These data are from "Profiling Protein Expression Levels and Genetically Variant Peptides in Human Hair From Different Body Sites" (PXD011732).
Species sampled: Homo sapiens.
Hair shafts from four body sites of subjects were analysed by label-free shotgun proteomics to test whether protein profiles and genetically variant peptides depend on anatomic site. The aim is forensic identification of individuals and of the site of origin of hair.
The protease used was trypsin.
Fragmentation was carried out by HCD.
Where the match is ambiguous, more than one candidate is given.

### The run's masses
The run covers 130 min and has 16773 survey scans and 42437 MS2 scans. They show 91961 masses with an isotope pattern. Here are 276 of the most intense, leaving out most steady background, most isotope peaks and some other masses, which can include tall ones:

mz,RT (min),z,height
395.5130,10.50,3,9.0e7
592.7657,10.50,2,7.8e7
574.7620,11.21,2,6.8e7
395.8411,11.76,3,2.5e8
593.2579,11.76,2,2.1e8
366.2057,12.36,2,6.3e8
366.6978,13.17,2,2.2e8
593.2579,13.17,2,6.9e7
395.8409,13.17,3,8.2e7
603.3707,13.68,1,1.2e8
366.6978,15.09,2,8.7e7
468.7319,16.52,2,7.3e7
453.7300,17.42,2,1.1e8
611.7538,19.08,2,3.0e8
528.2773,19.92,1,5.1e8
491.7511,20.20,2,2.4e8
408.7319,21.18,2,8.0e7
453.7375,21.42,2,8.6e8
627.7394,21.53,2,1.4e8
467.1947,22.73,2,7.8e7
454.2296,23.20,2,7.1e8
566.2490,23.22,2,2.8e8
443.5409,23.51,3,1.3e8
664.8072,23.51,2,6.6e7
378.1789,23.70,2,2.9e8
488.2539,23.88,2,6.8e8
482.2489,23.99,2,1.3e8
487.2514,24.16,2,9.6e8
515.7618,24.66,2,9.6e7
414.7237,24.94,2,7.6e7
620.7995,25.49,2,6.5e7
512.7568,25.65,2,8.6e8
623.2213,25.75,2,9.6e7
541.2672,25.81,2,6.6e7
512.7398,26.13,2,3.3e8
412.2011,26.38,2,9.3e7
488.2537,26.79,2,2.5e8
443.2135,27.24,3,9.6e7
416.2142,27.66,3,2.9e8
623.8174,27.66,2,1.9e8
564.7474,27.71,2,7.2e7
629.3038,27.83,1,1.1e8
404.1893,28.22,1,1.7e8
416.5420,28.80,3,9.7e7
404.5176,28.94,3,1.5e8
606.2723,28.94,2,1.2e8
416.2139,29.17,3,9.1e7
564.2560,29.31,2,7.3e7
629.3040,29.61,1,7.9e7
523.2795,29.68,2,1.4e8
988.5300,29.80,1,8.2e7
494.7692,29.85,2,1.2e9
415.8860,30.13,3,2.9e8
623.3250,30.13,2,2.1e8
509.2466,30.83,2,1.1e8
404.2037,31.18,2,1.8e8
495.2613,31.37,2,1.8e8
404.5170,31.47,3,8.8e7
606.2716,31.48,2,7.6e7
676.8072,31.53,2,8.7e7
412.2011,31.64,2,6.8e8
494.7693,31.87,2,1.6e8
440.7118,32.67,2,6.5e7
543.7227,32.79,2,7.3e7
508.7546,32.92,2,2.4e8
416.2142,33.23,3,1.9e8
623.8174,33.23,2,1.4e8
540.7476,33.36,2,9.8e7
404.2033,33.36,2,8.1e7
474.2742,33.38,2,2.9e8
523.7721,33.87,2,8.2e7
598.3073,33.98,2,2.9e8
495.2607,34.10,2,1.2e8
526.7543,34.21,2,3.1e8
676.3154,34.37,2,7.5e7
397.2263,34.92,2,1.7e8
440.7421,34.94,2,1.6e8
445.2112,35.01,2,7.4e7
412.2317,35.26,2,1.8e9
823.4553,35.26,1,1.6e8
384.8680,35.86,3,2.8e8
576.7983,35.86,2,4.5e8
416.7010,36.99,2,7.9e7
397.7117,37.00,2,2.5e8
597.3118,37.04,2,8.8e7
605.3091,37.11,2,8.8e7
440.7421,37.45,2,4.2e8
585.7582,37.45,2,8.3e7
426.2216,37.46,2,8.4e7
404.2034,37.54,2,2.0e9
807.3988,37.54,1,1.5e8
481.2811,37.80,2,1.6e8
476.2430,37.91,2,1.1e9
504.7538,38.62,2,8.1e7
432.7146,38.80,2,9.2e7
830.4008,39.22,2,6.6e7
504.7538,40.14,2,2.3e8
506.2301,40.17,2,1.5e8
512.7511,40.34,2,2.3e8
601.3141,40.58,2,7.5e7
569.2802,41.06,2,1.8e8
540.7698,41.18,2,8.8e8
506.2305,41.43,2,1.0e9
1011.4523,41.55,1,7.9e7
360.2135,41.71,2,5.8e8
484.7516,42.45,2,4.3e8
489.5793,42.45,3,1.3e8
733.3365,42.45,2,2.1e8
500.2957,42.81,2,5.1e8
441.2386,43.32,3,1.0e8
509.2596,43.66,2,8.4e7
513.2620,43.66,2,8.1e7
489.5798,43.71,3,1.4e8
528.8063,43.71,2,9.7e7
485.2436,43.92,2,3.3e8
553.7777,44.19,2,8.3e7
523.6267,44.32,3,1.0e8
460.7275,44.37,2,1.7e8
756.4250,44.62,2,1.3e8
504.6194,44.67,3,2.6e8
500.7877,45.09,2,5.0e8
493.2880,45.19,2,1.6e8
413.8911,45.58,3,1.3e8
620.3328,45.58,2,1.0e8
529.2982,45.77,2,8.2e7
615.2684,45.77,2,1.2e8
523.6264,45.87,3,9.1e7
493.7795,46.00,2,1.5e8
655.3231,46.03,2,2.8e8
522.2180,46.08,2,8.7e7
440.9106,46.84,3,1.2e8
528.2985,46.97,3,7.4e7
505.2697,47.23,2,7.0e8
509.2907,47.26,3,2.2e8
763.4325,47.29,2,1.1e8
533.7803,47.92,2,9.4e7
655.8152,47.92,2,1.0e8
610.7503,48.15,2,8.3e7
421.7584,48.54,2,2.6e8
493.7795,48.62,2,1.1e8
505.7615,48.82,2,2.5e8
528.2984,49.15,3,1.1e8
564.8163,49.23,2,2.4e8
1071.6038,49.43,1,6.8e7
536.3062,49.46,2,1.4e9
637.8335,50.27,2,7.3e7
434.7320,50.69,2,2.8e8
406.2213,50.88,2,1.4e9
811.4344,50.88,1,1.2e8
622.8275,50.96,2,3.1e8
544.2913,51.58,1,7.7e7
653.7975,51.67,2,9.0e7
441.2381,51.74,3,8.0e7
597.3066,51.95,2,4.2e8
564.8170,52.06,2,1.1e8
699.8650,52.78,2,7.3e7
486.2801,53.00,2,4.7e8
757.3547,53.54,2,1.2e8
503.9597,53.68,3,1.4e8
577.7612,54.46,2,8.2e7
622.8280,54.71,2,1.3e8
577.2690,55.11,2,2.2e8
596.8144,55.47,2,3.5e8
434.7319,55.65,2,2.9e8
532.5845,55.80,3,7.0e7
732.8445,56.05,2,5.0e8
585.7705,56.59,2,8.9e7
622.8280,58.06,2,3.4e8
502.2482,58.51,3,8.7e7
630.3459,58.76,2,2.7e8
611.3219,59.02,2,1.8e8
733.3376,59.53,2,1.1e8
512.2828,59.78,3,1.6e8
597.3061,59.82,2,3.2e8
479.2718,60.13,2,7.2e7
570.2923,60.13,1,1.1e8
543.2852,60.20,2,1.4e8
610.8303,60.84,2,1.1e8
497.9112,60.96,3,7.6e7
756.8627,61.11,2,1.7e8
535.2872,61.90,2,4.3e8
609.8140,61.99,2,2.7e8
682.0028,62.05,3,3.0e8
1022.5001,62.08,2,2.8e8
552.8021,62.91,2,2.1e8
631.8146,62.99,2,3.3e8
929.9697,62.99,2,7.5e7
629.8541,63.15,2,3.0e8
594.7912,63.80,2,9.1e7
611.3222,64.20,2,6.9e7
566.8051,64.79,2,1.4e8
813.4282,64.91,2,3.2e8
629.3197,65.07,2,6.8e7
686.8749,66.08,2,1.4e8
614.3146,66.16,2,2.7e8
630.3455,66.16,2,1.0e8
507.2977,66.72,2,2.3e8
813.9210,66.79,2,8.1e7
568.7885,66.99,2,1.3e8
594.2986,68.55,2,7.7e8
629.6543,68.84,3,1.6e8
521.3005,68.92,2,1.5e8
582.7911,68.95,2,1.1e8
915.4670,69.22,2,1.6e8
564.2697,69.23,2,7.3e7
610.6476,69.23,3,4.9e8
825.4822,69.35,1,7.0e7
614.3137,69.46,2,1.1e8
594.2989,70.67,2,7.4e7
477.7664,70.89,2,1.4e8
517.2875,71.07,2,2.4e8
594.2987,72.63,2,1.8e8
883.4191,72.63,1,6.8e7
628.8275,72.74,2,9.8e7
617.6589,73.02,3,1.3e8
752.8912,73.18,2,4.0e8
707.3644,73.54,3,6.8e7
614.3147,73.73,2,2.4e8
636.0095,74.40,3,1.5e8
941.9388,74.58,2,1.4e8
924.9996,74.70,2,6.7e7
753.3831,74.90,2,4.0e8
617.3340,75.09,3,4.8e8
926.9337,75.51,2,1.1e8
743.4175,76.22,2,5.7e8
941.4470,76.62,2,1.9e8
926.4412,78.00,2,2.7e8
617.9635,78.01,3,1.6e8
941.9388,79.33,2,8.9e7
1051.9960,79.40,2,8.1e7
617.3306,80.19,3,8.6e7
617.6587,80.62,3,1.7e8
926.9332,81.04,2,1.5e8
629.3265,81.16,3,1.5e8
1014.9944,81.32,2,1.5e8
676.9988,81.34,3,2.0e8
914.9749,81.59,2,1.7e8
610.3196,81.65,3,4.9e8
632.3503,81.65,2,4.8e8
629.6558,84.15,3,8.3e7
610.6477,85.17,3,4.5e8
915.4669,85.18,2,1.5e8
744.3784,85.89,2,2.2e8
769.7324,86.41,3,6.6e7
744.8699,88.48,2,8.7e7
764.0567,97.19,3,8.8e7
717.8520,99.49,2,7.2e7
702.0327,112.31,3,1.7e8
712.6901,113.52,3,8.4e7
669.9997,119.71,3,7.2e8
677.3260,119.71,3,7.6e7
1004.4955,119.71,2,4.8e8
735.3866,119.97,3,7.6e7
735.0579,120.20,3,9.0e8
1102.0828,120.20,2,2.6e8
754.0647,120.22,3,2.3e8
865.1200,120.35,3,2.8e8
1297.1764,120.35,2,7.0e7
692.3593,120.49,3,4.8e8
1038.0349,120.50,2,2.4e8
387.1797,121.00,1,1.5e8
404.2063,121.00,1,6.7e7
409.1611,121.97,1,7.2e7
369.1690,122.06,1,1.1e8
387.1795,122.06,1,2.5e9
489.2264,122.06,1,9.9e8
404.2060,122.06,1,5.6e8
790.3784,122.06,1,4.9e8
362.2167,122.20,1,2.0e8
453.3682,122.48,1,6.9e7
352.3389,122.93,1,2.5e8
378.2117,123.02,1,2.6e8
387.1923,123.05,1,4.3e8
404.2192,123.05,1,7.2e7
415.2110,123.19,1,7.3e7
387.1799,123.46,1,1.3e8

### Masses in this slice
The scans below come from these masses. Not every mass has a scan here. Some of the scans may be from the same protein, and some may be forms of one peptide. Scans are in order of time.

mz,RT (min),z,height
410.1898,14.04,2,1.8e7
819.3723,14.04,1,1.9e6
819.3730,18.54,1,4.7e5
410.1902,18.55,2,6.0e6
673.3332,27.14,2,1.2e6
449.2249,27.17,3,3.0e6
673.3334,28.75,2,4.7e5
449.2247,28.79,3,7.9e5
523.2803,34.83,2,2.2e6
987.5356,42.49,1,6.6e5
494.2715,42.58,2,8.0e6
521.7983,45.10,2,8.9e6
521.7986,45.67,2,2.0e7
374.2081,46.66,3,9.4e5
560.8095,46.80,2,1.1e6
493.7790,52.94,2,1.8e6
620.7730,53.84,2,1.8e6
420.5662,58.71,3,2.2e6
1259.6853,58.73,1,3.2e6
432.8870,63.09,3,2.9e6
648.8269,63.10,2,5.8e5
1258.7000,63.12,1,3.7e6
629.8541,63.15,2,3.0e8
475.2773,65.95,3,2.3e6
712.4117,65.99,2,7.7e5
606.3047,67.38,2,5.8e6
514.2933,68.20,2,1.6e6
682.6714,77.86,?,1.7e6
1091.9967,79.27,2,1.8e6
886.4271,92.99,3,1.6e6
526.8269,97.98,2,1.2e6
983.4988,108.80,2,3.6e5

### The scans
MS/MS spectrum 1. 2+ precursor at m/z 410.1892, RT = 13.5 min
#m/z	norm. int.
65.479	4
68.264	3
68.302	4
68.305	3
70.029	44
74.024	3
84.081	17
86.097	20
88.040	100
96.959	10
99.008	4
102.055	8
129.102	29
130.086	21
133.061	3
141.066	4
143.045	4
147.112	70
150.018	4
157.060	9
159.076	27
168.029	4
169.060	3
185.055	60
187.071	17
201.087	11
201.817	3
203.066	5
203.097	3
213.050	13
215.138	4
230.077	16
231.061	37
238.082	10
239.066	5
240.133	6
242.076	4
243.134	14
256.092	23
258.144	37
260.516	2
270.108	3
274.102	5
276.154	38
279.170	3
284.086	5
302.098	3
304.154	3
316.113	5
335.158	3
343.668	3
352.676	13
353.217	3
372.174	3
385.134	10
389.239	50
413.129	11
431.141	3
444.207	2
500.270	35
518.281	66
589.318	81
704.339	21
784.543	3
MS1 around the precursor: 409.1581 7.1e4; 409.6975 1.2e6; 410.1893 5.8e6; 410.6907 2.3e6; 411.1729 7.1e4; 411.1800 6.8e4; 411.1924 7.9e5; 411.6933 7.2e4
Peptide: DN[+0.9840]AELEK
Estimated confidence: near certain
Other possibilities: none
Source protein: Keratin, type I cuticular Ha4 (KRT34, O76011) (or a close relative)
Marked peaks:
- 84.081: Imm-K-NH3
- 86.097: Imm-L/I
- 88.040: a(1)
- 102.055: Imm-E
- 129.102: y(1)-H2O
- 130.086: y(1)-NH3
- 147.112: y(1)
- 159.076: internal N[+0.9840]A-CO
- 187.071: internal N[+0.9840]A
- 201.087: internal AE
- 203.066: a(2)
- 213.050: b(2)-H2O
- 215.138: internal EL-CO
- 231.061: b(2)
- 243.134: internal EL
- 258.144: y(2)-H2O
- 274.102: a(3)
- 276.154: y(2)
- 284.086: b(3)-H2O
- 302.098: b(3)
- 316.113: internal N[+0.9840]AE
- 343.668: y(6)-H2O 2+
- 352.676: y(6) 2+
- 372.174: internal ELE
- 389.239: y(3)
- 413.129: b(4)-H2O
- 431.141: b(4)
- 500.270: y(4)-H2O
- 518.281: y(4)
- 589.318: y(5)
- 704.339: y(6)

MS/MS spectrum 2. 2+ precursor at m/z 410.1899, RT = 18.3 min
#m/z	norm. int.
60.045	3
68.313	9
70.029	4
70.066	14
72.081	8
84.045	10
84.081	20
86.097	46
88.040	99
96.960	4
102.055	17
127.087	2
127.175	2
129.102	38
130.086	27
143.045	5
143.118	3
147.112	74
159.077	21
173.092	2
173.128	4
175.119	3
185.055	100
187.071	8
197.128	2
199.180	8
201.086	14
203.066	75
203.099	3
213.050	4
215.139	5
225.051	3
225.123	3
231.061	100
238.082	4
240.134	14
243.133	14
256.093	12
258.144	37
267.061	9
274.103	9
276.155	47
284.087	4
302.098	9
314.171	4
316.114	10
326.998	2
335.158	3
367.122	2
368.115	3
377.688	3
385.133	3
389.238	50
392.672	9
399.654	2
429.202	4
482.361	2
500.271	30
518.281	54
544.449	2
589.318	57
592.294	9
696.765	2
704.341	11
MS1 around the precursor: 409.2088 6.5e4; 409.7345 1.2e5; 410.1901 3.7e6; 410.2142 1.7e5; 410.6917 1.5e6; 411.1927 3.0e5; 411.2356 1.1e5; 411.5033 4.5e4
The same precursor as scan 1, but 5 min later. Shared peaks include scan 1's b(2), b(3), y(1), y(2), y(3), y(4), y(5) and y(6).
Peptide: DN[+0.9840]AELEK
Estimated confidence: near certain
Other possibilities: none
Source protein: Keratin, type I cuticular Ha4 (KRT34, O76011) (or a close relative)
Marked peaks:
- 84.045: Imm-E-H2O
- 84.081: Imm-K-NH3
- 86.097: Imm-L/I
- 88.040: a(1)
- 102.055: Imm-E
- 129.102: y(1)-H2O
- 130.086: y(1)-NH3
- 147.112: y(1)
- 159.077: internal N[+0.9840]A-CO
- 173.092: internal AE-CO
- 187.071: internal N[+0.9840]A
- 201.086: internal AE
- 203.066: a(2)
- 213.050: b(2)-H2O
- 215.139: internal EL-CO
- 225.123: internal EL-H2O
- 231.061: b(2)
- 243.133: internal EL
- 258.144: y(2)-H2O
- 274.103: a(3)
- 276.155: y(2)
- 284.087: b(3)-H2O
- 302.098: b(3)
- 314.171: internal AEL
- 316.114: internal N[+0.9840]AE
- 389.238: y(3)
- 500.271: y(4)-H2O
- 518.281: y(4)
- 589.318: y(5)
- 704.341: y(6)

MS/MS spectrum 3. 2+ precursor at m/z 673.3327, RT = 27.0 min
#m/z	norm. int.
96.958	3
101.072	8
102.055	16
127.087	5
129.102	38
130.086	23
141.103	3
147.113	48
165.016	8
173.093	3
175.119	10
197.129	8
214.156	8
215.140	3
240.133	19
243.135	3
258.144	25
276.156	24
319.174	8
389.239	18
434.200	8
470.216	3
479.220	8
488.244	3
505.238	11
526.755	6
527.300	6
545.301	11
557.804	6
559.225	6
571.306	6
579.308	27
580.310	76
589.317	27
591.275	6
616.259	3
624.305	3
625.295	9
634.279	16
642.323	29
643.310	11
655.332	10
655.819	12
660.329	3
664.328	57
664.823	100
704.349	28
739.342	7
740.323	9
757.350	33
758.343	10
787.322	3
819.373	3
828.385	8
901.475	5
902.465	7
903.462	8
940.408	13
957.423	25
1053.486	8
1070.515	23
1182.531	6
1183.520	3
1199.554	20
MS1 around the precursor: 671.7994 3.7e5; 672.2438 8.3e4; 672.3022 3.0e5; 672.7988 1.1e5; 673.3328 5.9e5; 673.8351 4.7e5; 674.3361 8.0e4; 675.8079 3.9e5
Against scan 2, the neutral mass is about 526.29 Da heavier. Shared peaks include scan 2's y(1), y(2), y(3), y(5) and y(6). Shifted by that mass: that scan's b(2) to 757.350 (b(6) here), b(3) to 828.385 (b(7) here).
Peptide: QLERDN[+0.9840]AELEK
Estimated confidence: near certain
Other possibilities: none
Source protein: Keratin, type I cuticular Ha4 (KRT34, O76011) (or a close relative)
Marked peaks:
- 101.072: a(1)
- 102.055: Imm-E
- 129.102: y(1)-H2O
- 130.086: y(1)-NH3
- 147.113: y(1)
- 214.156: a(2)
- 215.140: internal LE-CO
- 243.135: internal LE
- 258.144: y(2)-H2O
- 276.156: y(2)
- 389.239: y(3)
- 470.216: b(8)-H2O 2+
- 479.220: b(8) 2+
- 488.244: y(8) 2+
- 526.755: b(9)-H2O 2+
- 527.300: b(4)
- 571.306: y(5)-H2O
- 589.317: y(5)
- 591.275: b(10)-H2O 2+
- 624.305: b(5)-H2O
- 625.295: b(5)-NH3
- 642.323: b(5)
- 664.328: prec-H2O 2+
- 664.823: prec-NH3 2+
- 704.349: y(6)
- 739.342: b(6)-H2O
- 740.323: b(6)-NH3
- 757.350: b(6)
- 819.373: y(7)
- 828.385: b(7)
- 940.408: b(8)-NH3
- 957.423: b(8)
- 1053.486: b(9)-NH3
- 1070.515: b(9)
- 1182.531: b(10)-NH3
- 1199.554: b(10)

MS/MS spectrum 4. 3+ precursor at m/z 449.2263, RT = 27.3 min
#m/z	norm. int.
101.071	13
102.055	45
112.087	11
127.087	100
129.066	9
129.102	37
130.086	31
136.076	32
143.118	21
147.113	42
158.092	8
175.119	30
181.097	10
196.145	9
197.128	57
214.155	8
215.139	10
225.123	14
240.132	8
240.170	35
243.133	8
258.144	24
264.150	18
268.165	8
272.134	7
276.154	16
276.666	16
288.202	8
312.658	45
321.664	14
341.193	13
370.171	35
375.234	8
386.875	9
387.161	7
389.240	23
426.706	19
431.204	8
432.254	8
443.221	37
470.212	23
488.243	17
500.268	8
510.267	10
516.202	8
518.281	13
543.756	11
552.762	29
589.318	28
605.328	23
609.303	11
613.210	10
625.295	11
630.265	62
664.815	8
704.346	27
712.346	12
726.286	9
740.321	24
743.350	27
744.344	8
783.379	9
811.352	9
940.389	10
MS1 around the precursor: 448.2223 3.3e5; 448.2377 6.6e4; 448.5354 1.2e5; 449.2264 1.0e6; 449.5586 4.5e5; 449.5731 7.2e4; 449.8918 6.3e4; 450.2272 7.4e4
The same neutral mass as scan 3, at another charge and at about the same time. The peaks in common include that scan's y(1), y(2), y(3), y(5), y(6) and y(8) 2+.
Peptide: QLERDN[+0.9840]AELEK
Estimated confidence: near certain
Other possibilities: none
Source protein: Keratin, type I cuticular Ha4 (KRT34, O76011) (or a close relative)
Marked peaks:
- 101.071: a(1)
- 102.055: Imm-E
- 112.087: Imm-R-NH3
- 129.102: y(1)-H2O
- 130.086: y(1)-NH3
- 147.113: y(1)
- 214.155: a(2)
- 215.139: internal LE-CO
- 225.123: b(2)-NH3
- 243.133: internal LE
- 258.144: y(2)-H2O
- 264.150: b(4) 2+
- 272.134: internal RD
- 276.154: y(2)
- 312.658: b(5)-H2O 2+
- 321.664: b(5) 2+
- 370.171: b(6)-H2O 2+
- 387.161: internal RDN[+0.9840]
- 389.240: y(3)
- 443.221: prec-H2O 3+
- 470.212: b(8)-H2O 2+
- 488.243: y(8) 2+
- 500.268: y(4)-H2O
- 510.267: b(4)-NH3
- 516.202: internal ERDN[+0.9840]
- 518.281: y(4)
- 543.756: y(9)-H2O 2+
- 552.762: y(9) 2+
- 589.318: y(5)
- 609.303: y(10) 2+
- 625.295: b(5)-NH3
- 704.346: y(6)
- 740.321: b(6)-NH3
- 811.352: b(7)-NH3

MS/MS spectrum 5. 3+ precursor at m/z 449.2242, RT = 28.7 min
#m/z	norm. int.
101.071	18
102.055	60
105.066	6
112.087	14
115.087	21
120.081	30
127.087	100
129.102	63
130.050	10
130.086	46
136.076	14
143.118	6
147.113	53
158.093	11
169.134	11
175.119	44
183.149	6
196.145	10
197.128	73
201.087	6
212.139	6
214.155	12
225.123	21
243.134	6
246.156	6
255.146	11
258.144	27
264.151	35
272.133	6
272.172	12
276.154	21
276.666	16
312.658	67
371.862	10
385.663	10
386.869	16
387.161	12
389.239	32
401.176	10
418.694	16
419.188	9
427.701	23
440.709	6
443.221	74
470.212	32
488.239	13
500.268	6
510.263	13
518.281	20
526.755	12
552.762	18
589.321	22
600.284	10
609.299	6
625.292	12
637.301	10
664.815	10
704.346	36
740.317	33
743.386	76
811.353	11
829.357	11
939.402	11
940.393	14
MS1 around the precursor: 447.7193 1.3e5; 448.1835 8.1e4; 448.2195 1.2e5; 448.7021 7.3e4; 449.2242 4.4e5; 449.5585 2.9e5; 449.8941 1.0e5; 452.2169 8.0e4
Same neutral mass as scan 3, at another charge, but 2 min later. Recurring here: scan 3's y(1), y(2), y(3), y(5), y(6) and y(8) 2+.
Peptide: QLERDN[+0.9840]AELEK
Estimated confidence: very likely
Other possibilities: none
Source protein: Keratin, type I cuticular Ha4 (KRT34, O76011) (or a close relative)
Marked peaks:
- 101.071: a(1)
- 102.055: Imm-E
- 112.087: Imm-R-NH3
- 129.102: y(1)-H2O
- 130.086: y(1)-NH3
- 147.113: y(1)
- 201.087: internal AE
- 214.155: a(2)
- 225.123: b(2)-NH3
- 243.134: internal LE
- 255.146: b(4)-H2O 2+
- 258.144: y(2)-H2O
- 264.151: b(4) 2+
- 272.133: internal RD
- 276.154: y(2)
- 312.658: b(5)-H2O 2+
- 387.161: internal RDN[+0.9840]
- 389.239: y(3)
- 401.176: internal ERD
- 443.221: prec-H2O 3+
- 470.212: b(8)-H2O 2+
- 488.239: y(8) 2+
- 500.268: y(4)-H2O
- 510.263: b(4)-NH3
- 518.281: y(4)
- 526.755: b(9)-H2O 2+
- 552.762: y(9) 2+
- 589.321: y(5)
- 600.284: b(10) 2+
- 609.299: y(10) 2+
- 625.292: b(5)-NH3
- 704.346: y(6)
- 740.317: b(6)-NH3
- 811.353: b(7)-NH3
- 940.393: b(8)-NH3

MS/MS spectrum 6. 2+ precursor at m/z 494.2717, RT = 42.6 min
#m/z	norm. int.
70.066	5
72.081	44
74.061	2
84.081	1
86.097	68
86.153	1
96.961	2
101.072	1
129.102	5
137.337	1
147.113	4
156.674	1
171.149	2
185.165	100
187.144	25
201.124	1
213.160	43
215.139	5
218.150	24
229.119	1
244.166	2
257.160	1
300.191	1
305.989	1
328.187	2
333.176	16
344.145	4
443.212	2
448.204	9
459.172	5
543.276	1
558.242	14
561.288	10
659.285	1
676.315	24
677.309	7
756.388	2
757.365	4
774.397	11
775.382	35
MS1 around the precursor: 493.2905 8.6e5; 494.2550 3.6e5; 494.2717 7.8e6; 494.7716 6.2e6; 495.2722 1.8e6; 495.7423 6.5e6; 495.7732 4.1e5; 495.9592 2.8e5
Peptide: LVVN[+0.9840]IDN[+0.9840]AK
Estimated confidence: near certain
Other possibilities: none
Source protein: Keratin, type I cuticular Ha4 (KRT34, O76011) (or a close relative)
Marked peaks:
- 72.081: Imm-V
- 84.081: Imm-K-NH3
- 86.097: Imm-L/I
- 129.102: y(1)-H2O
- 147.113: y(1)
- 185.165: a(2)
- 201.124: y(2)-NH3
- 213.160: b(2)
- 218.150: y(2)
- 229.119: internal N[+0.9840]I
- 328.187: internal VN[+0.9840]I
- 333.176: y(3)
- 344.145: internal N[+0.9840]ID
- 443.212: internal VN[+0.9840]ID
- 448.204: y(4)
- 459.172: internal N[+0.9840]IDN[+0.9840]
- 543.276: y(5)-H2O
- 561.288: y(5)
- 659.285: y(6)-NH3
- 676.315: y(6)
- 757.365: y(7)-H2O
- 775.382: y(7)

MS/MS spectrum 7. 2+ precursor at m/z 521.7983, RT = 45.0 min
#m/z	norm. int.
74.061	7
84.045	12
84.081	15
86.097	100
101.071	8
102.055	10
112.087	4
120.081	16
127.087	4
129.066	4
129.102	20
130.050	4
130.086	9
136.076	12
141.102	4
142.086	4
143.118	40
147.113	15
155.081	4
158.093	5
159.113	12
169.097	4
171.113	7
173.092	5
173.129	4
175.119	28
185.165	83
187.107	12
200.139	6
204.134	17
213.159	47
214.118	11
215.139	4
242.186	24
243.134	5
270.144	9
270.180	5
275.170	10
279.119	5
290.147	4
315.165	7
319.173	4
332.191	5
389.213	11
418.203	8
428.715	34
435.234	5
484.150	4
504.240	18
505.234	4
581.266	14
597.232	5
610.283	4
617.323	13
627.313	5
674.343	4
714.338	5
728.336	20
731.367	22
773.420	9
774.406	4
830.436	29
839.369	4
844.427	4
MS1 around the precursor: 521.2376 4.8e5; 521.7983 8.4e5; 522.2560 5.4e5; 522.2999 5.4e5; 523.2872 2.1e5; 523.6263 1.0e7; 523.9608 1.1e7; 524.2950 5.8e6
Relative to scan 6, the neutral mass is about 55.05 Da heavier. Shared peaks include that scan's b(2) and y(1). Shifted by that mass: scan 6's y(6) to 731.367, y(7) to 830.436.
Peptide: LVVNID[+57.0215]NAK
Estimated confidence: likely
Other possibilities: none
Source protein: Keratin, type I cuticular Ha4 (KRT34, O76011) (or a close relative), if the peptide is right
Marked peaks:
- 84.081: Imm-K-NH3
- 86.097: Imm-L/I
- 129.102: y(1)-H2O
- 130.086: y(1)-NH3
- 147.113: y(1)
- 185.165: a(2)
- 200.139: y(2)-H2O
- 213.159: b(2)
- 214.118: internal VN
- 315.165: y(3)-NH3
- 332.191: y(3)
- 504.240: y(4)
- 617.323: y(5)
- 714.338: y(6)-NH3
- 731.367: y(6)
- 830.436: y(7)

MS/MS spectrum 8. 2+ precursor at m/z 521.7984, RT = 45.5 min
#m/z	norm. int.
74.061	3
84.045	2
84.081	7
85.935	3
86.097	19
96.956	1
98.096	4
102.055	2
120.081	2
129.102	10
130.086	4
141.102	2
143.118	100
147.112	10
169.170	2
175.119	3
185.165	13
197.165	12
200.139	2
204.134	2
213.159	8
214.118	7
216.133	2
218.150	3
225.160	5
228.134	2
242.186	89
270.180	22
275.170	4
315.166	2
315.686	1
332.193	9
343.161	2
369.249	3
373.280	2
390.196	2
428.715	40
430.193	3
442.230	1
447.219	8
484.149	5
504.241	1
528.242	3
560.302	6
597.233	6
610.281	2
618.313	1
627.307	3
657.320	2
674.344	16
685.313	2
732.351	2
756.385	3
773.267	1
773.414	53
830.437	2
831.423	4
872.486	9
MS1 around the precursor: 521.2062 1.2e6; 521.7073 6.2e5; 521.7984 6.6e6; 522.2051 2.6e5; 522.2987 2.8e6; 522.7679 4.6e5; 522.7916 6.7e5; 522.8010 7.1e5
Peptide: [+57.0215]-LVVNIDNAK
Estimated confidence: very likely
Other possibilities: none
Source protein: Keratin, type I cuticular Ha4 (KRT34, O76011) (or a close relative)
Marked peaks:
- 84.081: Imm-K-NH3
- 86.097: Imm-L/I
- 129.102: y(1)-H2O
- 130.086: y(1)-NH3
- 143.118: a(1)
- 147.112: y(1)
- 200.139: y(2)-H2O
- 214.118: internal VN
- 218.150: y(2)
- 228.134: internal NI
- 242.186: a(2)
- 270.180: b(2)
- 315.166: y(3)-NH3
- 332.193: y(3)
- 343.161: internal NID
- 369.249: b(3)
- 430.193: y(4)-NH3
- 442.230: internal VNID
- 447.219: y(4)
- 560.302: y(5)
- 657.320: y(6)-NH3
- 674.344: y(6)
- 756.385: y(7)-NH3
- 773.414: y(7)
- 872.486: y(8)

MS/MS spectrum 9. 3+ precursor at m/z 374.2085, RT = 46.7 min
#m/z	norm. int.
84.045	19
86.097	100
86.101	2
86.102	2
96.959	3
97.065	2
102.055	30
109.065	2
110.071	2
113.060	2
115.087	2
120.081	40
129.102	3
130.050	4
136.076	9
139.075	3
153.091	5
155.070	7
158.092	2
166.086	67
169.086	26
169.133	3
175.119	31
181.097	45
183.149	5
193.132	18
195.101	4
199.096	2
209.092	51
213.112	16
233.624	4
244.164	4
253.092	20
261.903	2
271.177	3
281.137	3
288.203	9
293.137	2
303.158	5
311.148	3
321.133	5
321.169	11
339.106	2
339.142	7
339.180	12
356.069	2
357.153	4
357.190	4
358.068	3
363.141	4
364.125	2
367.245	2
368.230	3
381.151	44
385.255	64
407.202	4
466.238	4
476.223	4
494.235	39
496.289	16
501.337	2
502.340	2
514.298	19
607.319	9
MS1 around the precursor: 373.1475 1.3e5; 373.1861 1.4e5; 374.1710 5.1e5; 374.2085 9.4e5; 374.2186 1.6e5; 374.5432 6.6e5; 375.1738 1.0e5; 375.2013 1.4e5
Peptide: DHQLLEPIR
Estimated confidence: near certain
Other possibilities: none
Source protein: Tripartite motif-containing protein 29 (TRIM29, Q14134)
Marked peaks:
- 84.045: Imm-E-H2O
- 86.097: Imm-L/I
- 102.055: Imm-E
- 110.071: Imm-H
- 158.092: y(1)-NH3
- 175.119: y(1)
- 193.132: y(3) 2+
- 253.092: b(2)
- 271.177: y(2)-NH3
- 288.203: y(2)
- 363.141: b(3)-H2O
- 364.125: b(3)-NH3
- 367.245: y(3)-H2O
- 368.230: y(3)-NH3
- 381.151: b(3)
- 385.255: y(3)
- 466.238: a(4)
- 476.223: b(4)-H2O
- 494.235: b(4)
- 496.289: y(4)-H2O
- 514.298: y(4)
- 607.319: b(5)

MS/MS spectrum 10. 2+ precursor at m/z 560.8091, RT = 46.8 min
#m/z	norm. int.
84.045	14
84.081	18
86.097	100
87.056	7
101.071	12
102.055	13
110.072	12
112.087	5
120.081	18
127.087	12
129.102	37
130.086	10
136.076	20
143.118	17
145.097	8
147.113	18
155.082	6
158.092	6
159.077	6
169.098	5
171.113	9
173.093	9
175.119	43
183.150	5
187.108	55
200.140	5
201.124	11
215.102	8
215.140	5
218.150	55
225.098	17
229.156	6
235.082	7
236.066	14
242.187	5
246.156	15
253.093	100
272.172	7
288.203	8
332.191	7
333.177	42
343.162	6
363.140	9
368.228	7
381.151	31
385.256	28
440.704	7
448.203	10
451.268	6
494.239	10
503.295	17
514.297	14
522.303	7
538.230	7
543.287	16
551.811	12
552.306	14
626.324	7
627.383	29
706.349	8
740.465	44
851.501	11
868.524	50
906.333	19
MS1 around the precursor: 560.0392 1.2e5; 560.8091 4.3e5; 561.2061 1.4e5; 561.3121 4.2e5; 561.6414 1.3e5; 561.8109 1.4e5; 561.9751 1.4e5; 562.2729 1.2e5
The same neutral mass as scan 9, at another charge and at about the same time. Shared peaks include scan 9's b(2), b(3), b(4), y(1), y(2), y(3) and y(4).
Peptide: DHQLLEPIR
Estimated confidence: near certain
Other possibilities: none
Source protein: Tripartite motif-containing protein 29 (TRIM29, Q14134)
Marked peaks:
- 84.045: Imm-E-H2O
- 86.097: Imm-L/I
- 101.071: Imm-Q
- 102.055: Imm-E
- 110.072: Imm-H
- 112.087: Imm-R-NH3
- 158.092: y(1)-NH3
- 175.119: y(1)
- 225.098: a(2)
- 235.082: b(2)-H2O
- 253.093: b(2)
- 288.203: y(2)
- 363.140: b(3)-H2O
- 368.228: y(3)-NH3
- 381.151: b(3)
- 385.256: y(3)
- 494.239: b(4)
- 503.295: y(8) 2+
- 514.297: y(4)
- 627.383: y(5)
- 740.465: y(6)
- 851.501: y(7)-NH3
- 868.524: y(7)

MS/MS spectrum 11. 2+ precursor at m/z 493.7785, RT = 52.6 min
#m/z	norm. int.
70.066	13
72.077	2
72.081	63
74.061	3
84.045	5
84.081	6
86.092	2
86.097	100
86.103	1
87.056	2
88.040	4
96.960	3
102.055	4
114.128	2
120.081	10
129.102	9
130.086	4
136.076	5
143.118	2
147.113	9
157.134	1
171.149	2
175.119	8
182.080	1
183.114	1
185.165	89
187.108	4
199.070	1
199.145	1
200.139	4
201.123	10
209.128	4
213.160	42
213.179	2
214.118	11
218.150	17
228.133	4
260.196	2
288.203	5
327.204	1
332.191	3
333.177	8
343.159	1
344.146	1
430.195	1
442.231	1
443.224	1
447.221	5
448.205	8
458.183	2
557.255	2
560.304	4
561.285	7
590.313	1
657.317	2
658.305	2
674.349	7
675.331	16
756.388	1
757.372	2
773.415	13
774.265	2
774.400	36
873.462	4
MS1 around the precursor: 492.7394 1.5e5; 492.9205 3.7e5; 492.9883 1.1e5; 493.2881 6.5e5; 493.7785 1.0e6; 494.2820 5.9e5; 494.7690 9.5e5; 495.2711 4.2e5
Relative to scan 6, this peptide measures about 0.99 Da lighter. The peaks in common include scan 6's b(2), y(1), y(2), y(3), y(4) and y(5). Moved by the same mass: scan 6's y(6) to 675.331, y(7) to 774.400.
Peptide: LVVNIDN[+0.9840]AK
Estimated confidence: very likely
Other possibilities: none
Source protein: Keratin, type I cuticular Ha4 (KRT34, O76011) (or a close relative)
Marked peaks:
- 72.081: Imm-V
- 84.081: Imm-K-NH3
- 86.097: Imm-L/I
- 87.056: Imm-N
- 88.040: Imm-D
- 129.102: y(1)-H2O
- 130.086: y(1)-NH3
- 147.113: y(1)
- 171.149: internal VV-CO
- 185.165: a(2)
- 199.145: internal VV
- 200.139: y(2)-H2O
- 201.123: y(2)-NH3
- 213.160: b(2)
- 214.118: internal VN
- 218.150: y(2)
- 228.133: internal NI
- 327.204: internal VNI
- 333.177: y(3)
- 343.159: internal NID
- 344.146: internal IDN[+0.9840]
- 430.195: y(4)-H2O
- 442.231: internal VNID
- 448.205: y(4)
- 561.285: y(5)
- 657.317: y(6)-H2O
- 658.305: y(6)-NH3
- 675.331: y(6)
- 756.388: y(7)-H2O
- 757.372: y(7)-NH3
- 774.400: y(7)
- 873.462: y(8)

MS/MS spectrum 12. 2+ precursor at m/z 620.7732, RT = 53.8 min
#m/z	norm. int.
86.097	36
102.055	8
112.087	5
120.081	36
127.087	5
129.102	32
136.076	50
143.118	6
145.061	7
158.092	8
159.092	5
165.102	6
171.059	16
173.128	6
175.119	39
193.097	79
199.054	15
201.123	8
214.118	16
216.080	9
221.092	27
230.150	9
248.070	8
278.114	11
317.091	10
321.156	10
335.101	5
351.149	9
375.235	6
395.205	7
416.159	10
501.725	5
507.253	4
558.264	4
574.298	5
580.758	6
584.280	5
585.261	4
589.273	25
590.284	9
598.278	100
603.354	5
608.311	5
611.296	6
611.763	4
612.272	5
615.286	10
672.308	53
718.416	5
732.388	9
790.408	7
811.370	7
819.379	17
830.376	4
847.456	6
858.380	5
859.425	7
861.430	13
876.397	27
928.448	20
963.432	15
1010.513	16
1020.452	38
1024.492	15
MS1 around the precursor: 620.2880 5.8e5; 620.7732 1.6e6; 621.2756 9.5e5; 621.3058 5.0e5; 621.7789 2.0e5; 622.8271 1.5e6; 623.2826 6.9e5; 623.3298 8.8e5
Peptide: GYGSGFGGYGYR
Estimated confidence: near certain
Other possibilities: none
Source protein: Keratin-associated protein 19-5 (KRTAP19-5, Q3LI72) (or a close relative)
Marked peaks:
- 112.087: Imm-R-NH3
- 120.081: Imm-F
- 136.076: Imm-Y
- 145.061: internal GS
- 158.092: y(1)-NH3
- 175.119: y(1)
- 193.097: a(2)
- 221.092: b(2)
- 278.114: b(3)
- 321.156: y(2)-NH3
- 395.205: y(3)
- 501.725: y(10)-H2O 2+
- 558.264: y(4)
- 611.763: prec-H2O 2+
- 615.286: y(5)
- 672.308: y(6)
- 819.379: y(7)
- 876.397: y(8)
- 963.432: y(9)
- 1020.452: y(10)

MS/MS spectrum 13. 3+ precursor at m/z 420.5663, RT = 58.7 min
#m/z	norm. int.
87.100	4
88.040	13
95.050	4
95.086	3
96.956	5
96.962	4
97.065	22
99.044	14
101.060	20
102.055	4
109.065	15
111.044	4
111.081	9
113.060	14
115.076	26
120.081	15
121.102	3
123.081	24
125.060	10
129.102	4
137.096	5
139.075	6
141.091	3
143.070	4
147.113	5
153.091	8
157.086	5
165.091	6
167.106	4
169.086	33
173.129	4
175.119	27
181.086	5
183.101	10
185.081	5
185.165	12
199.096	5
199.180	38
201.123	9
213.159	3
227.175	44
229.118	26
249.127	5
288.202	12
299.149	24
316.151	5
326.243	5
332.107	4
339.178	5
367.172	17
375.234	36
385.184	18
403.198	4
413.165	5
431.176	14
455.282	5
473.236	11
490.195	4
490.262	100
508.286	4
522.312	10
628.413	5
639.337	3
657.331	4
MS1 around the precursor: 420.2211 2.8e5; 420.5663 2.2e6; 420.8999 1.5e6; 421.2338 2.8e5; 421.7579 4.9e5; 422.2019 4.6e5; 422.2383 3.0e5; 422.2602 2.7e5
Peptide: LLVESDIN[+0.9840]SIR
Estimated confidence: near certain
Other possibilities: none
Source protein: Keratin, type I cuticular Ha4 (KRT34, O76011) (or a close relative)
Marked peaks:
- 88.040: Imm-D
- 102.055: Imm-E
- 175.119: y(1)
- 199.180: a(2)
- 227.175: b(2)
- 288.202: y(2)
- 316.151: internal VES
- 326.243: b(3)
- 332.107: internal ESD
- 375.234: y(3)
- 431.176: internal VESD
- 455.282: b(4)
- 473.236: y(4)-NH3
- 490.262: y(4)
- 639.337: b(6)-H2O

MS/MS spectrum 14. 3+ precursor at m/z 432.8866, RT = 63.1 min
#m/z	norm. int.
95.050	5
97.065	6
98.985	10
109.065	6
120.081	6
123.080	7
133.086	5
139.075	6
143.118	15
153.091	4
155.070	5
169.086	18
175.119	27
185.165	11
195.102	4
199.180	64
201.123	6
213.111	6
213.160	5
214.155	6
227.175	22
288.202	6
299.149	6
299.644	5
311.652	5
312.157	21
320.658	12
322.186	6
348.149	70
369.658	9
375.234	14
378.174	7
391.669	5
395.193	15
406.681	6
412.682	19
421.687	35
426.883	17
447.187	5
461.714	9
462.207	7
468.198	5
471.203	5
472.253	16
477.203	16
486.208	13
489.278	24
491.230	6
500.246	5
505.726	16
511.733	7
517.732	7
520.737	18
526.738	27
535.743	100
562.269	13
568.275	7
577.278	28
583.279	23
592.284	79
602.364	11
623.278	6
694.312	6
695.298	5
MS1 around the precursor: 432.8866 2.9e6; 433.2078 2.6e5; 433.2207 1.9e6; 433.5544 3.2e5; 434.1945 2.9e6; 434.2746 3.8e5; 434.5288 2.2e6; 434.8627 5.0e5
Relative to scan 13, the neutral mass is about 36.96 Da heavier. Recurring here: that scan's b(2), y(1), y(2) and y(3).
Peptide: LLVESDINSIR with a calcium ion in place of two protons (+37.947 Da); the site is not settled
Estimated confidence: very likely
Other possibilities: none
Source protein: Keratin, type I cuticular Ha4 (KRT34, O76011) (or a close relative)
Marked peaks:
- 175.119: y(1)
- 185.165: internal LV-CO
- 199.180: a(2)
- 201.123: internal SI
- 213.160: internal LV
- 227.175: b(2)
- 288.202: y(2)
- 369.658: y(6)-NH3 2+
- 375.234: y(3)
- 378.174: y(6) 2+
- 395.193: y(10) 3+
- 412.682: y(7)-H2O 2+
- 421.687: y(7) 2+
- 426.883: prec-H2O 3+
- 472.253: y(4)-NH3
- 477.203: y(8)-H2O 2+
- 486.208: y(8) 2+
- 489.278: y(4)
- 526.738: y(9)-H2O 2+
- 535.743: y(9) 2+
- 583.279: y(10)-H2O 2+
- 592.284: y(10) 2+
- 602.364: y(5)
- 695.298: b(6)

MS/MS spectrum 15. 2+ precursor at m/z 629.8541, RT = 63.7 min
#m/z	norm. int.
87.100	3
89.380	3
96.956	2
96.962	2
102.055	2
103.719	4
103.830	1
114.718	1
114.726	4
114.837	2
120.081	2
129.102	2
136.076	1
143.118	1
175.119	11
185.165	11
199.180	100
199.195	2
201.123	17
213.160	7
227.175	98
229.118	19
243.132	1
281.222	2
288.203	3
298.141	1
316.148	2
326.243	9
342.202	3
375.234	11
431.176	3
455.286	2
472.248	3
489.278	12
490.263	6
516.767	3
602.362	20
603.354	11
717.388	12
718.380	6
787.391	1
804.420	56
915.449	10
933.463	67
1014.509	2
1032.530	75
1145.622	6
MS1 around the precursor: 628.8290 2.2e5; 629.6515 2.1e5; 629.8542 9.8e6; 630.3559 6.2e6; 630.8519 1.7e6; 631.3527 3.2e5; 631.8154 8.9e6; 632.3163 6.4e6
Compared with scan 13, the neutral mass is about 0.98 Da lighter. Shared peaks include scan 13's b(2), b(3), b(4), y(1), y(2) and y(3). Moved by the same mass: scan 13's y(4) to 489.278.
Peptide: LLVESDINSIR
Estimated confidence: near certain
Other possibilities: none
Source protein: Keratin, type I cuticular Ha4 (KRT34, O76011) (or a close relative)
Marked peaks:
- 102.055: Imm-E
- 175.119: y(1)
- 185.165: internal LV-CO
- 199.180: a(2)
- 201.123: internal SI
- 213.160: internal LV
- 227.175: b(2)
- 229.118: internal VE
- 288.203: y(2)
- 298.141: internal VES-H2O
- 316.148: internal VES
- 326.243: b(3)
- 342.202: internal LVE
- 375.234: y(3)
- 431.176: internal VESD
- 455.286: b(4)
- 472.248: y(4)-NH3
- 489.278: y(4)
- 516.767: y(9) 2+
- 602.362: y(5)
- 717.388: y(6)
- 787.391: y(7)-NH3
- 804.420: y(7)
- 915.449: y(8)-H2O
- 933.463: y(8)
- 1032.530: y(9)
- 1145.622: y(10)

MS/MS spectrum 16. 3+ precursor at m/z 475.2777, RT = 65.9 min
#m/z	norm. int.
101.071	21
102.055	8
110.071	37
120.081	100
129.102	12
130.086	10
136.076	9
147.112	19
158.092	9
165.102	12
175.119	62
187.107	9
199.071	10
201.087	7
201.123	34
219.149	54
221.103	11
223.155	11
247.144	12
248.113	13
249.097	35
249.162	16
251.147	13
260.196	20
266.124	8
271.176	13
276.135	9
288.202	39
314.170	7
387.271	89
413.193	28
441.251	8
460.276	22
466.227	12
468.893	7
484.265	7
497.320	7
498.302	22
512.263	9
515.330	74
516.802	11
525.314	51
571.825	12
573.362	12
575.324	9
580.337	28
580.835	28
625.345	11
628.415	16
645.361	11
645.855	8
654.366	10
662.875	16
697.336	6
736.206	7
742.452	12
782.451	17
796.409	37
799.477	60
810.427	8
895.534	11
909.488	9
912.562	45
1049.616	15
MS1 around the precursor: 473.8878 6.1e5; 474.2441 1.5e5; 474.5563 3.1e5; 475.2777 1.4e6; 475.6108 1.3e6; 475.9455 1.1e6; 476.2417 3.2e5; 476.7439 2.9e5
Peptide: VFQHLGNLQVLR
Estimated confidence: near certain
Other possibilities: none
Source protein: Leucine-rich repeat-containing protein 15 (LRRC15, Q8TF66)
Marked peaks:
- 101.071: Imm-Q
- 110.071: Imm-H
- 120.081: Imm-F
- 158.092: y(1)-NH3
- 175.119: y(1)
- 219.149: a(2)
- 247.144: b(2)
- 266.124: internal QH
- 271.176: y(2)-NH3
- 276.135: internal FQ
- 288.202: y(2)
- 387.271: y(3)
- 413.193: internal FQH
- 484.265: a(4)
- 497.320: y(4)-H2O
- 498.302: y(4)-NH3
- 512.263: b(4)
- 515.330: y(4)
- 516.802: y(9)-NH3 2+
- 525.314: y(9) 2+
- 580.835: y(10)-NH3 2+
- 625.345: b(5)
- 628.415: y(5)
- 654.366: y(11)-NH3 2+
- 662.875: y(11) 2+
- 742.452: y(6)
- 782.451: y(7)-NH3
- 796.409: b(7)
- 799.477: y(7)
- 895.534: y(8)-NH3
- 909.488: b(8)
- 912.562: y(8)
- 1049.616: y(9)

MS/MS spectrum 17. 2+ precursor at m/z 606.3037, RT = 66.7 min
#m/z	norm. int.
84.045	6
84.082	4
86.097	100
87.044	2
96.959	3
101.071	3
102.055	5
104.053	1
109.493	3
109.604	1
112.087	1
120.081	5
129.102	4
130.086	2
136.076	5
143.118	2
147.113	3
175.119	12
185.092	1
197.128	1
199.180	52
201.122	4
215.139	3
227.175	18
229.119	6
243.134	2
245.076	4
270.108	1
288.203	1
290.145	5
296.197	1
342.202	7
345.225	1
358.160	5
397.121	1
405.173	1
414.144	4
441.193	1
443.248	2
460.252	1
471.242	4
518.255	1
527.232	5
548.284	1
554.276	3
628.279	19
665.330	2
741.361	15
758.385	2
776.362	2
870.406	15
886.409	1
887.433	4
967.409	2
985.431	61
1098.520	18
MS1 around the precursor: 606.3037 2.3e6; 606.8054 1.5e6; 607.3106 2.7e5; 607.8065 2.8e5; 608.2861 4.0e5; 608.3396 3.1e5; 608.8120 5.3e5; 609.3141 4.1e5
Peptide: unassigned

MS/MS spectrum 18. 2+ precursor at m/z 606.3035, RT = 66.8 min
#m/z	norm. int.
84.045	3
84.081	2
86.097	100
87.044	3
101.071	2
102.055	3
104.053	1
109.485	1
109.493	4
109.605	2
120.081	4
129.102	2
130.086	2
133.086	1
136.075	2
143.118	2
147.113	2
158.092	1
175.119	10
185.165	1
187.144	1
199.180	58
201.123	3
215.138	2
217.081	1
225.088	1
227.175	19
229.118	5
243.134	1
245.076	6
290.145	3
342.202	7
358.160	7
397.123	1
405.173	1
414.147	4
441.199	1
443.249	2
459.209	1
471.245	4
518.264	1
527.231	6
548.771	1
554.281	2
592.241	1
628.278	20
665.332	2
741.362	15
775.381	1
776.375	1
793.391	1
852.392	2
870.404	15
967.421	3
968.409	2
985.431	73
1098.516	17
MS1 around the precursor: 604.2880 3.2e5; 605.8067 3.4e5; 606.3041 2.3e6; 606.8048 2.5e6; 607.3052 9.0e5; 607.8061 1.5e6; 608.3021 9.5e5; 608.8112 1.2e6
Peptide: not identified

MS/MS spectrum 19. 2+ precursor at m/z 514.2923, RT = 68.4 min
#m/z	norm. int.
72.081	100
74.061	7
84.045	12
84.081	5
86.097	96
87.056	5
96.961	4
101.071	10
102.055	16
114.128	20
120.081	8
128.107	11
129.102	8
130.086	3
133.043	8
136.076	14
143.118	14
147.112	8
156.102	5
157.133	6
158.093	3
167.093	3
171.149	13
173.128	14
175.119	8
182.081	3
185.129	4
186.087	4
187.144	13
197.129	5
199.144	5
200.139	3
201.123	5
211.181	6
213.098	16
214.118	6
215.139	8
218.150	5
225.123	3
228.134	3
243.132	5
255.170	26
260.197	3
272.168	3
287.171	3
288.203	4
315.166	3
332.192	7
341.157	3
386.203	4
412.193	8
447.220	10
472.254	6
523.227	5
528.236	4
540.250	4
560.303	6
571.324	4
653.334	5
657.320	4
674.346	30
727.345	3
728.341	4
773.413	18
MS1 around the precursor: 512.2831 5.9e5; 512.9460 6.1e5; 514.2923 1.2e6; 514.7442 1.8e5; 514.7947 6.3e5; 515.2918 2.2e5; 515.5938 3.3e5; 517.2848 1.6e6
Against scan 8, the neutral mass is about 15.01 Da lighter. Recurring here: scan 8's y(1), y(2), y(3), y(4), y(5), y(6) and y(7). Shifted by that mass: scan 8's b(2) to 255.170.
Peptide: [+42.0106]-LVVNIDNAK
Estimated confidence: very likely
Other possibilities: none
Source protein: Keratin, type I cuticular Ha4 (KRT34, O76011) (or a close relative)
Marked peaks:
- 72.081: Imm-V
- 84.081: Imm-K-NH3
- 86.097: Imm-L/I
- 87.056: Imm-N
- 128.107: a(1)
- 129.102: y(1)-H2O
- 130.086: y(1)-NH3
- 147.112: y(1)
- 156.102: b(1)
- 158.093: internal NA-CO
- 171.149: internal VV-CO
- 186.087: internal NA
- 199.144: internal VV
- 200.139: y(2)-H2O
- 201.123: y(2)-NH3
- 214.118: internal VN
- 218.150: y(2)
- 228.134: internal NI
- 255.170: b(2)
- 315.166: y(3)-NH3
- 332.192: y(3)
- 447.220: y(4)
- 560.303: y(5)
- 657.320: y(6)-NH3
- 674.346: y(6)
- 773.413: y(7)

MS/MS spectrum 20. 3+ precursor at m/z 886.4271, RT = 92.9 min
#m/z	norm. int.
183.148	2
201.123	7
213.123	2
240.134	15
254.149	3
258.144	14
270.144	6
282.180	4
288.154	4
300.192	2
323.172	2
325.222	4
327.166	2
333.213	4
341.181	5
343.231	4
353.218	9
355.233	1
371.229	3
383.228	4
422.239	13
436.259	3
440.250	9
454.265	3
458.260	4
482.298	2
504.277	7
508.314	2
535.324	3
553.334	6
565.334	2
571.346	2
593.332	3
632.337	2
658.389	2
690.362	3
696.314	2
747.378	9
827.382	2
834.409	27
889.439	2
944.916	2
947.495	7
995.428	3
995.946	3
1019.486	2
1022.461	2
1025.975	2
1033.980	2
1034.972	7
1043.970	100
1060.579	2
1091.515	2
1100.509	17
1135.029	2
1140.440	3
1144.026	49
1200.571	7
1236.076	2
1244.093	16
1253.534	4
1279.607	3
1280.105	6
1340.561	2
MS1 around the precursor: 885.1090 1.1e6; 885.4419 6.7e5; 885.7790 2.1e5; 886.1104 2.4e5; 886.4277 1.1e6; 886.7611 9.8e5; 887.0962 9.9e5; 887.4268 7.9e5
Peptide: VASISLPTSC[+47.9847]ASAGTQC[+57.0215]LISGWGNTK
Estimated confidence: long shot
Other possibilities: none
Source protein: Serine protease 1 (PRSS1, P00760, Bos taurus), a common contaminant, if the peptide is right
Marked peaks:
- 201.123: internal SI
- 240.134: b(3)-H2O
- 258.144: b(3)
- 270.144: internal SIS-H2O
- 288.154: internal SIS
- 353.218: b(4)-H2O
- 371.229: b(4)
- 440.250: b(5)-H2O
- 458.260: b(5)
- 553.334: b(6)-H2O
- 571.346: b(6)
- 944.916: y(18) 2+
- 995.428: y(19) 2+
- 1034.972: y(20)-H2O 2+
- 1043.970: y(20) 2+
- 1091.515: y(21)-H2O 2+
- 1100.509: y(21) 2+
- 1135.029: y(22)-H2O 2+
- 1144.026: y(22) 2+
- 1200.571: y(23) 2+
- 1244.093: y(24) 2+
- 1279.607: y(25) 2+
- 1280.105: y(25) 2+ iso1

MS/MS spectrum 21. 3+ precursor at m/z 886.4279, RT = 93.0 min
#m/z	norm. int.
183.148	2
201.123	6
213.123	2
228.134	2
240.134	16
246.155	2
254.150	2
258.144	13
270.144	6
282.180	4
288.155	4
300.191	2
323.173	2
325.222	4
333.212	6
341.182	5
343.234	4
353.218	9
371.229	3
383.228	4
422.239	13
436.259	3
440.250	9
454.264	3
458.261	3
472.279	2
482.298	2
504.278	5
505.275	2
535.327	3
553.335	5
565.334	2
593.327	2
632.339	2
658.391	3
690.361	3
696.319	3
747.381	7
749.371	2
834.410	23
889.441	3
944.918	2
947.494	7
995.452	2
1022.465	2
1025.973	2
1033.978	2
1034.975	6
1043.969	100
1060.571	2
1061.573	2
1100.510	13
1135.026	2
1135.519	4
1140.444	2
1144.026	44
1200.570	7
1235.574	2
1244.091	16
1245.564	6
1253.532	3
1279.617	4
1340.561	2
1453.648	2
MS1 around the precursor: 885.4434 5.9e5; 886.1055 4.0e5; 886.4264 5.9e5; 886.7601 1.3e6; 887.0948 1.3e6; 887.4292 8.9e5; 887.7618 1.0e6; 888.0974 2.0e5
Peptide: VASISLPTSC[+47.9847]ASAGTQC[+57.0215]LISGWGNTK
Estimated confidence: long shot
Other possibilities: none
Source protein: Serine protease 1 (PRSS1, P00760, Bos taurus), a common contaminant, if the peptide is right
Marked peaks:
- 201.123: internal SI
- 240.134: b(3)-H2O
- 258.144: b(3)
- 270.144: internal SIS-H2O
- 288.155: internal SIS
- 343.234: a(4)
- 353.218: b(4)-H2O
- 371.229: b(4)
- 440.250: b(5)-H2O
- 458.261: b(5)
- 553.335: b(6)-H2O
- 749.371: y(7)
- 944.918: y(18) 2+
- 995.452: y(19) 2+
- 1034.975: y(20)-H2O 2+
- 1043.969: y(20) 2+
- 1100.510: y(21) 2+
- 1135.026: y(22)-H2O 2+
- 1135.519: y(22)-NH3 2+
- 1144.026: y(22) 2+
- 1200.570: y(23) 2+
- 1235.574: y(24)-NH3 2+
- 1244.091: y(24) 2+
- 1279.617: y(25) 2+

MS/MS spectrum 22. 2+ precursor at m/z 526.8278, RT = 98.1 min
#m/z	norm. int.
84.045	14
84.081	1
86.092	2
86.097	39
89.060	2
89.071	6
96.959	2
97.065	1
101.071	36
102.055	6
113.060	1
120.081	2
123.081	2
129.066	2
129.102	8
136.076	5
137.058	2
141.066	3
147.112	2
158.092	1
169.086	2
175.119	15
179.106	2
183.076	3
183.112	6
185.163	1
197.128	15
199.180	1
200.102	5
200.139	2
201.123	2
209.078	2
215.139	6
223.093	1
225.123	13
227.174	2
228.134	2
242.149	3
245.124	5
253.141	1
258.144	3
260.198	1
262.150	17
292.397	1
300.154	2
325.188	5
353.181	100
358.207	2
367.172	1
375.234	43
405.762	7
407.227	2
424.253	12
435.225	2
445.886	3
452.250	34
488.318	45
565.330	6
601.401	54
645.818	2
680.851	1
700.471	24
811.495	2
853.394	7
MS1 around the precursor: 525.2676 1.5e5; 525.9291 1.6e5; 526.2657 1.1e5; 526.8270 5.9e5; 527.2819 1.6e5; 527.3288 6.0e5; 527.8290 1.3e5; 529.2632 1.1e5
Peptide: [-17.0265]-QLQVLILSR
Estimated confidence: near certain
Other possibilities: none
Source protein: Leucine-rich repeat-containing protein 15 (LRRC15, Q8TF66)
Marked peaks:
- 84.045: a(1)
- 86.097: Imm-L/I
- 101.071: Imm-Q
- 158.092: y(1)-NH3
- 175.119: y(1)
- 183.112: internal LS-H2O
- 197.128: a(2)
- 199.180: internal LI-CO
- 200.139: internal QV-CO
- 201.123: internal LS
- 225.123: b(2)
- 227.174: internal LI
- 228.134: internal QV
- 242.149: internal LQ
- 245.124: y(2)-NH3
- 262.150: y(2)
- 325.188: a(3)
- 353.181: b(3)
- 358.207: y(3)-NH3
- 375.234: y(3)
- 405.762: y(7)-H2O 2+
- 424.253: a(4)
- 435.225: b(4)-NH3
- 452.250: b(4)
- 488.318: y(4)
- 565.330: b(5)
- 601.401: y(5)
- 700.471: y(6)
- 811.495: y(7)-NH3

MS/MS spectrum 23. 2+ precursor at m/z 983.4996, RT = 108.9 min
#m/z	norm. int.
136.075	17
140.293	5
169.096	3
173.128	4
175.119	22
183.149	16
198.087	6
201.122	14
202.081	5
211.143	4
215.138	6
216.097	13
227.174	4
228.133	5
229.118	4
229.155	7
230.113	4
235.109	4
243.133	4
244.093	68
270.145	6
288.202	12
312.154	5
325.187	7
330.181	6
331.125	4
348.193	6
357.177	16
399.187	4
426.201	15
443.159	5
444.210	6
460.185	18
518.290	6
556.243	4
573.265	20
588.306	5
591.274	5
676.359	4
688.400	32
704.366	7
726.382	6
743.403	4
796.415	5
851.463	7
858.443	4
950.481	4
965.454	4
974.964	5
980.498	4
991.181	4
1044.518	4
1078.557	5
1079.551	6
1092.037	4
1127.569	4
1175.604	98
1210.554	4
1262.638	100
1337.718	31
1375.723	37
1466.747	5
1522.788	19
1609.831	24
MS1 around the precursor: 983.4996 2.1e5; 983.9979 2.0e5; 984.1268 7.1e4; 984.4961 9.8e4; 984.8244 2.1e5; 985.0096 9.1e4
Peptide: N[+0.9840]QISFISPGAFN[+0.9840]GLTELR
Estimated confidence: likely
Other possibilities: NQ[+0.9840]ISFISPGAFN[+0.9840]GLTELR (long shot)
The peaks do not settle the modification site.
Source protein: Leucine-rich repeat-containing protein 15 (LRRC15, Q8TF66)
Marked peaks (first sequence):
- 173.128: internal IS-CO
- 175.119: y(1)
- 201.122: internal IS
- 215.138: internal LT
- 216.097: a(2)
- 235.109: internal SF
- 243.133: internal EL
- 244.093: b(2)
- 288.202: y(2)
- 330.181: internal ISF-H2O
- 348.193: internal ISF
- 357.177: b(3)
- 426.201: b(4)-H2O
- 444.210: b(4)
- 518.290: y(4)
- 573.265: b(5)-H2O
- 588.306: y(11) 2+
- 591.274: b(5)
- 688.400: y(6)
- 704.366: b(6)
- 796.415: y(15)-H2O 2+
- 950.481: y(8)
- 1078.557: y(10)
- 1079.551: y(10) iso1
- 1175.604: y(11)
- 1262.638: y(12)
- 1375.723: y(13)
- 1522.788: y(14)
- 1609.831: y(15)

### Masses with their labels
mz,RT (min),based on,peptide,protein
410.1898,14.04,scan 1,DN[+0.9840]AELEK,KRT34 (or a close relative)
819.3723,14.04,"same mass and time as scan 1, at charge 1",DN[+0.9840]AELEK,KRT34 (or a close relative)
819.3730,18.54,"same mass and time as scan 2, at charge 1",DN[+0.9840]AELEK,KRT34 (or a close relative)
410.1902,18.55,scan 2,DN[+0.9840]AELEK,KRT34 (or a close relative)
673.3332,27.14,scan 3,QLERDN[+0.9840]AELEK,KRT34 (or a close relative)
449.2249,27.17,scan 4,QLERDN[+0.9840]AELEK,KRT34 (or a close relative)
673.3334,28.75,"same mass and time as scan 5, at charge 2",QLERDN[+0.9840]AELEK,KRT34 (or a close relative)
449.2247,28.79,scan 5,QLERDN[+0.9840]AELEK,KRT34 (or a close relative)
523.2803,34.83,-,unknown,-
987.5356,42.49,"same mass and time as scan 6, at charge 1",LVVN[+0.9840]IDN[+0.9840]AK,KRT34 (or a close relative)
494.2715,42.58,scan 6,LVVN[+0.9840]IDN[+0.9840]AK,KRT34 (or a close relative)
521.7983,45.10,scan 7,LVVNID[+57.0215]NAK (uncertain),"KRT34 (or a close relative), if the peptide is right"
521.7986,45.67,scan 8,[+57.0215]-LVVNIDNAK,KRT34 (or a close relative)
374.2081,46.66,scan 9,DHQLLEPIR,TRIM29
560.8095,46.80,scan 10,DHQLLEPIR,TRIM29
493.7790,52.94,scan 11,LVVNIDN[+0.9840]AK,KRT34 (or a close relative)
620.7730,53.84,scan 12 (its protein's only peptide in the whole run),GYGSGFGGYGYR,KRTAP19-5 (or a close relative) (rests on one peptide)
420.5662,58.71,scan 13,LLVESDIN[+0.9840]SIR,KRT34 (or a close relative)
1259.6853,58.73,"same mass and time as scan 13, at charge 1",LLVESDIN[+0.9840]SIR,KRT34 (or a close relative)
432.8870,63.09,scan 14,LLVESDINSIR + a calcium ion in place of two protons (+37.947 Da) (site open),KRT34 (or a close relative)
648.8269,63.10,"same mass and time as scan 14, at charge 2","LLVESDINSIR and a calcium ion in place of two protons (+37.947 Da), position not fixed by the fragments",KRT34 (or a close relative)
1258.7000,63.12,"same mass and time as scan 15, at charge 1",LLVESDINSIR,KRT34 (or a close relative)
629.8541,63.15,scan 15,LLVESDINSIR,KRT34 (or a close relative)
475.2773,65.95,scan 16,VFQHLGNLQVLR,LRRC15
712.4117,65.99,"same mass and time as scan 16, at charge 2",VFQHLGNLQVLR,LRRC15
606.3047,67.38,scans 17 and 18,unknown,-
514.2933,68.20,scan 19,[+42.0106]-LVVNIDNAK,KRT34 (or a close relative)
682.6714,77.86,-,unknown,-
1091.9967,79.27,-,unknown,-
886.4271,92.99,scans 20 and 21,VASISLPTSC[+47.9847]ASAGTQC[+57.0215]LISGWGNTK (only a guess),"PRSS1 of Bos taurus, a contaminant, if the peptide is right"
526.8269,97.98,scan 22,[-17.0265]-QLQVLILSR,LRRC15
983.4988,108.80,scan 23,N[+0.9840]QISFISPGAFN[+0.9840]GLTELR (site uncertain),LRRC15

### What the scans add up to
- Scans 1, 2, 3, 4, 5, 6, 8, 11, 13, 14, 15 and 19: 4 peptides of Keratin, type I cuticular Ha4 (KRT34, O76011). These scans cover residues 76-86, 127-135 and 153-163 of its 394 residues. Scan 7 may belong here too.
- Scans 16, 22 and 23: 3 peptides of Leucine-rich repeat-containing protein 15 (LRRC15, Q8TF66). These scans cover residues 192-203 and 318-344 of its 581 residues.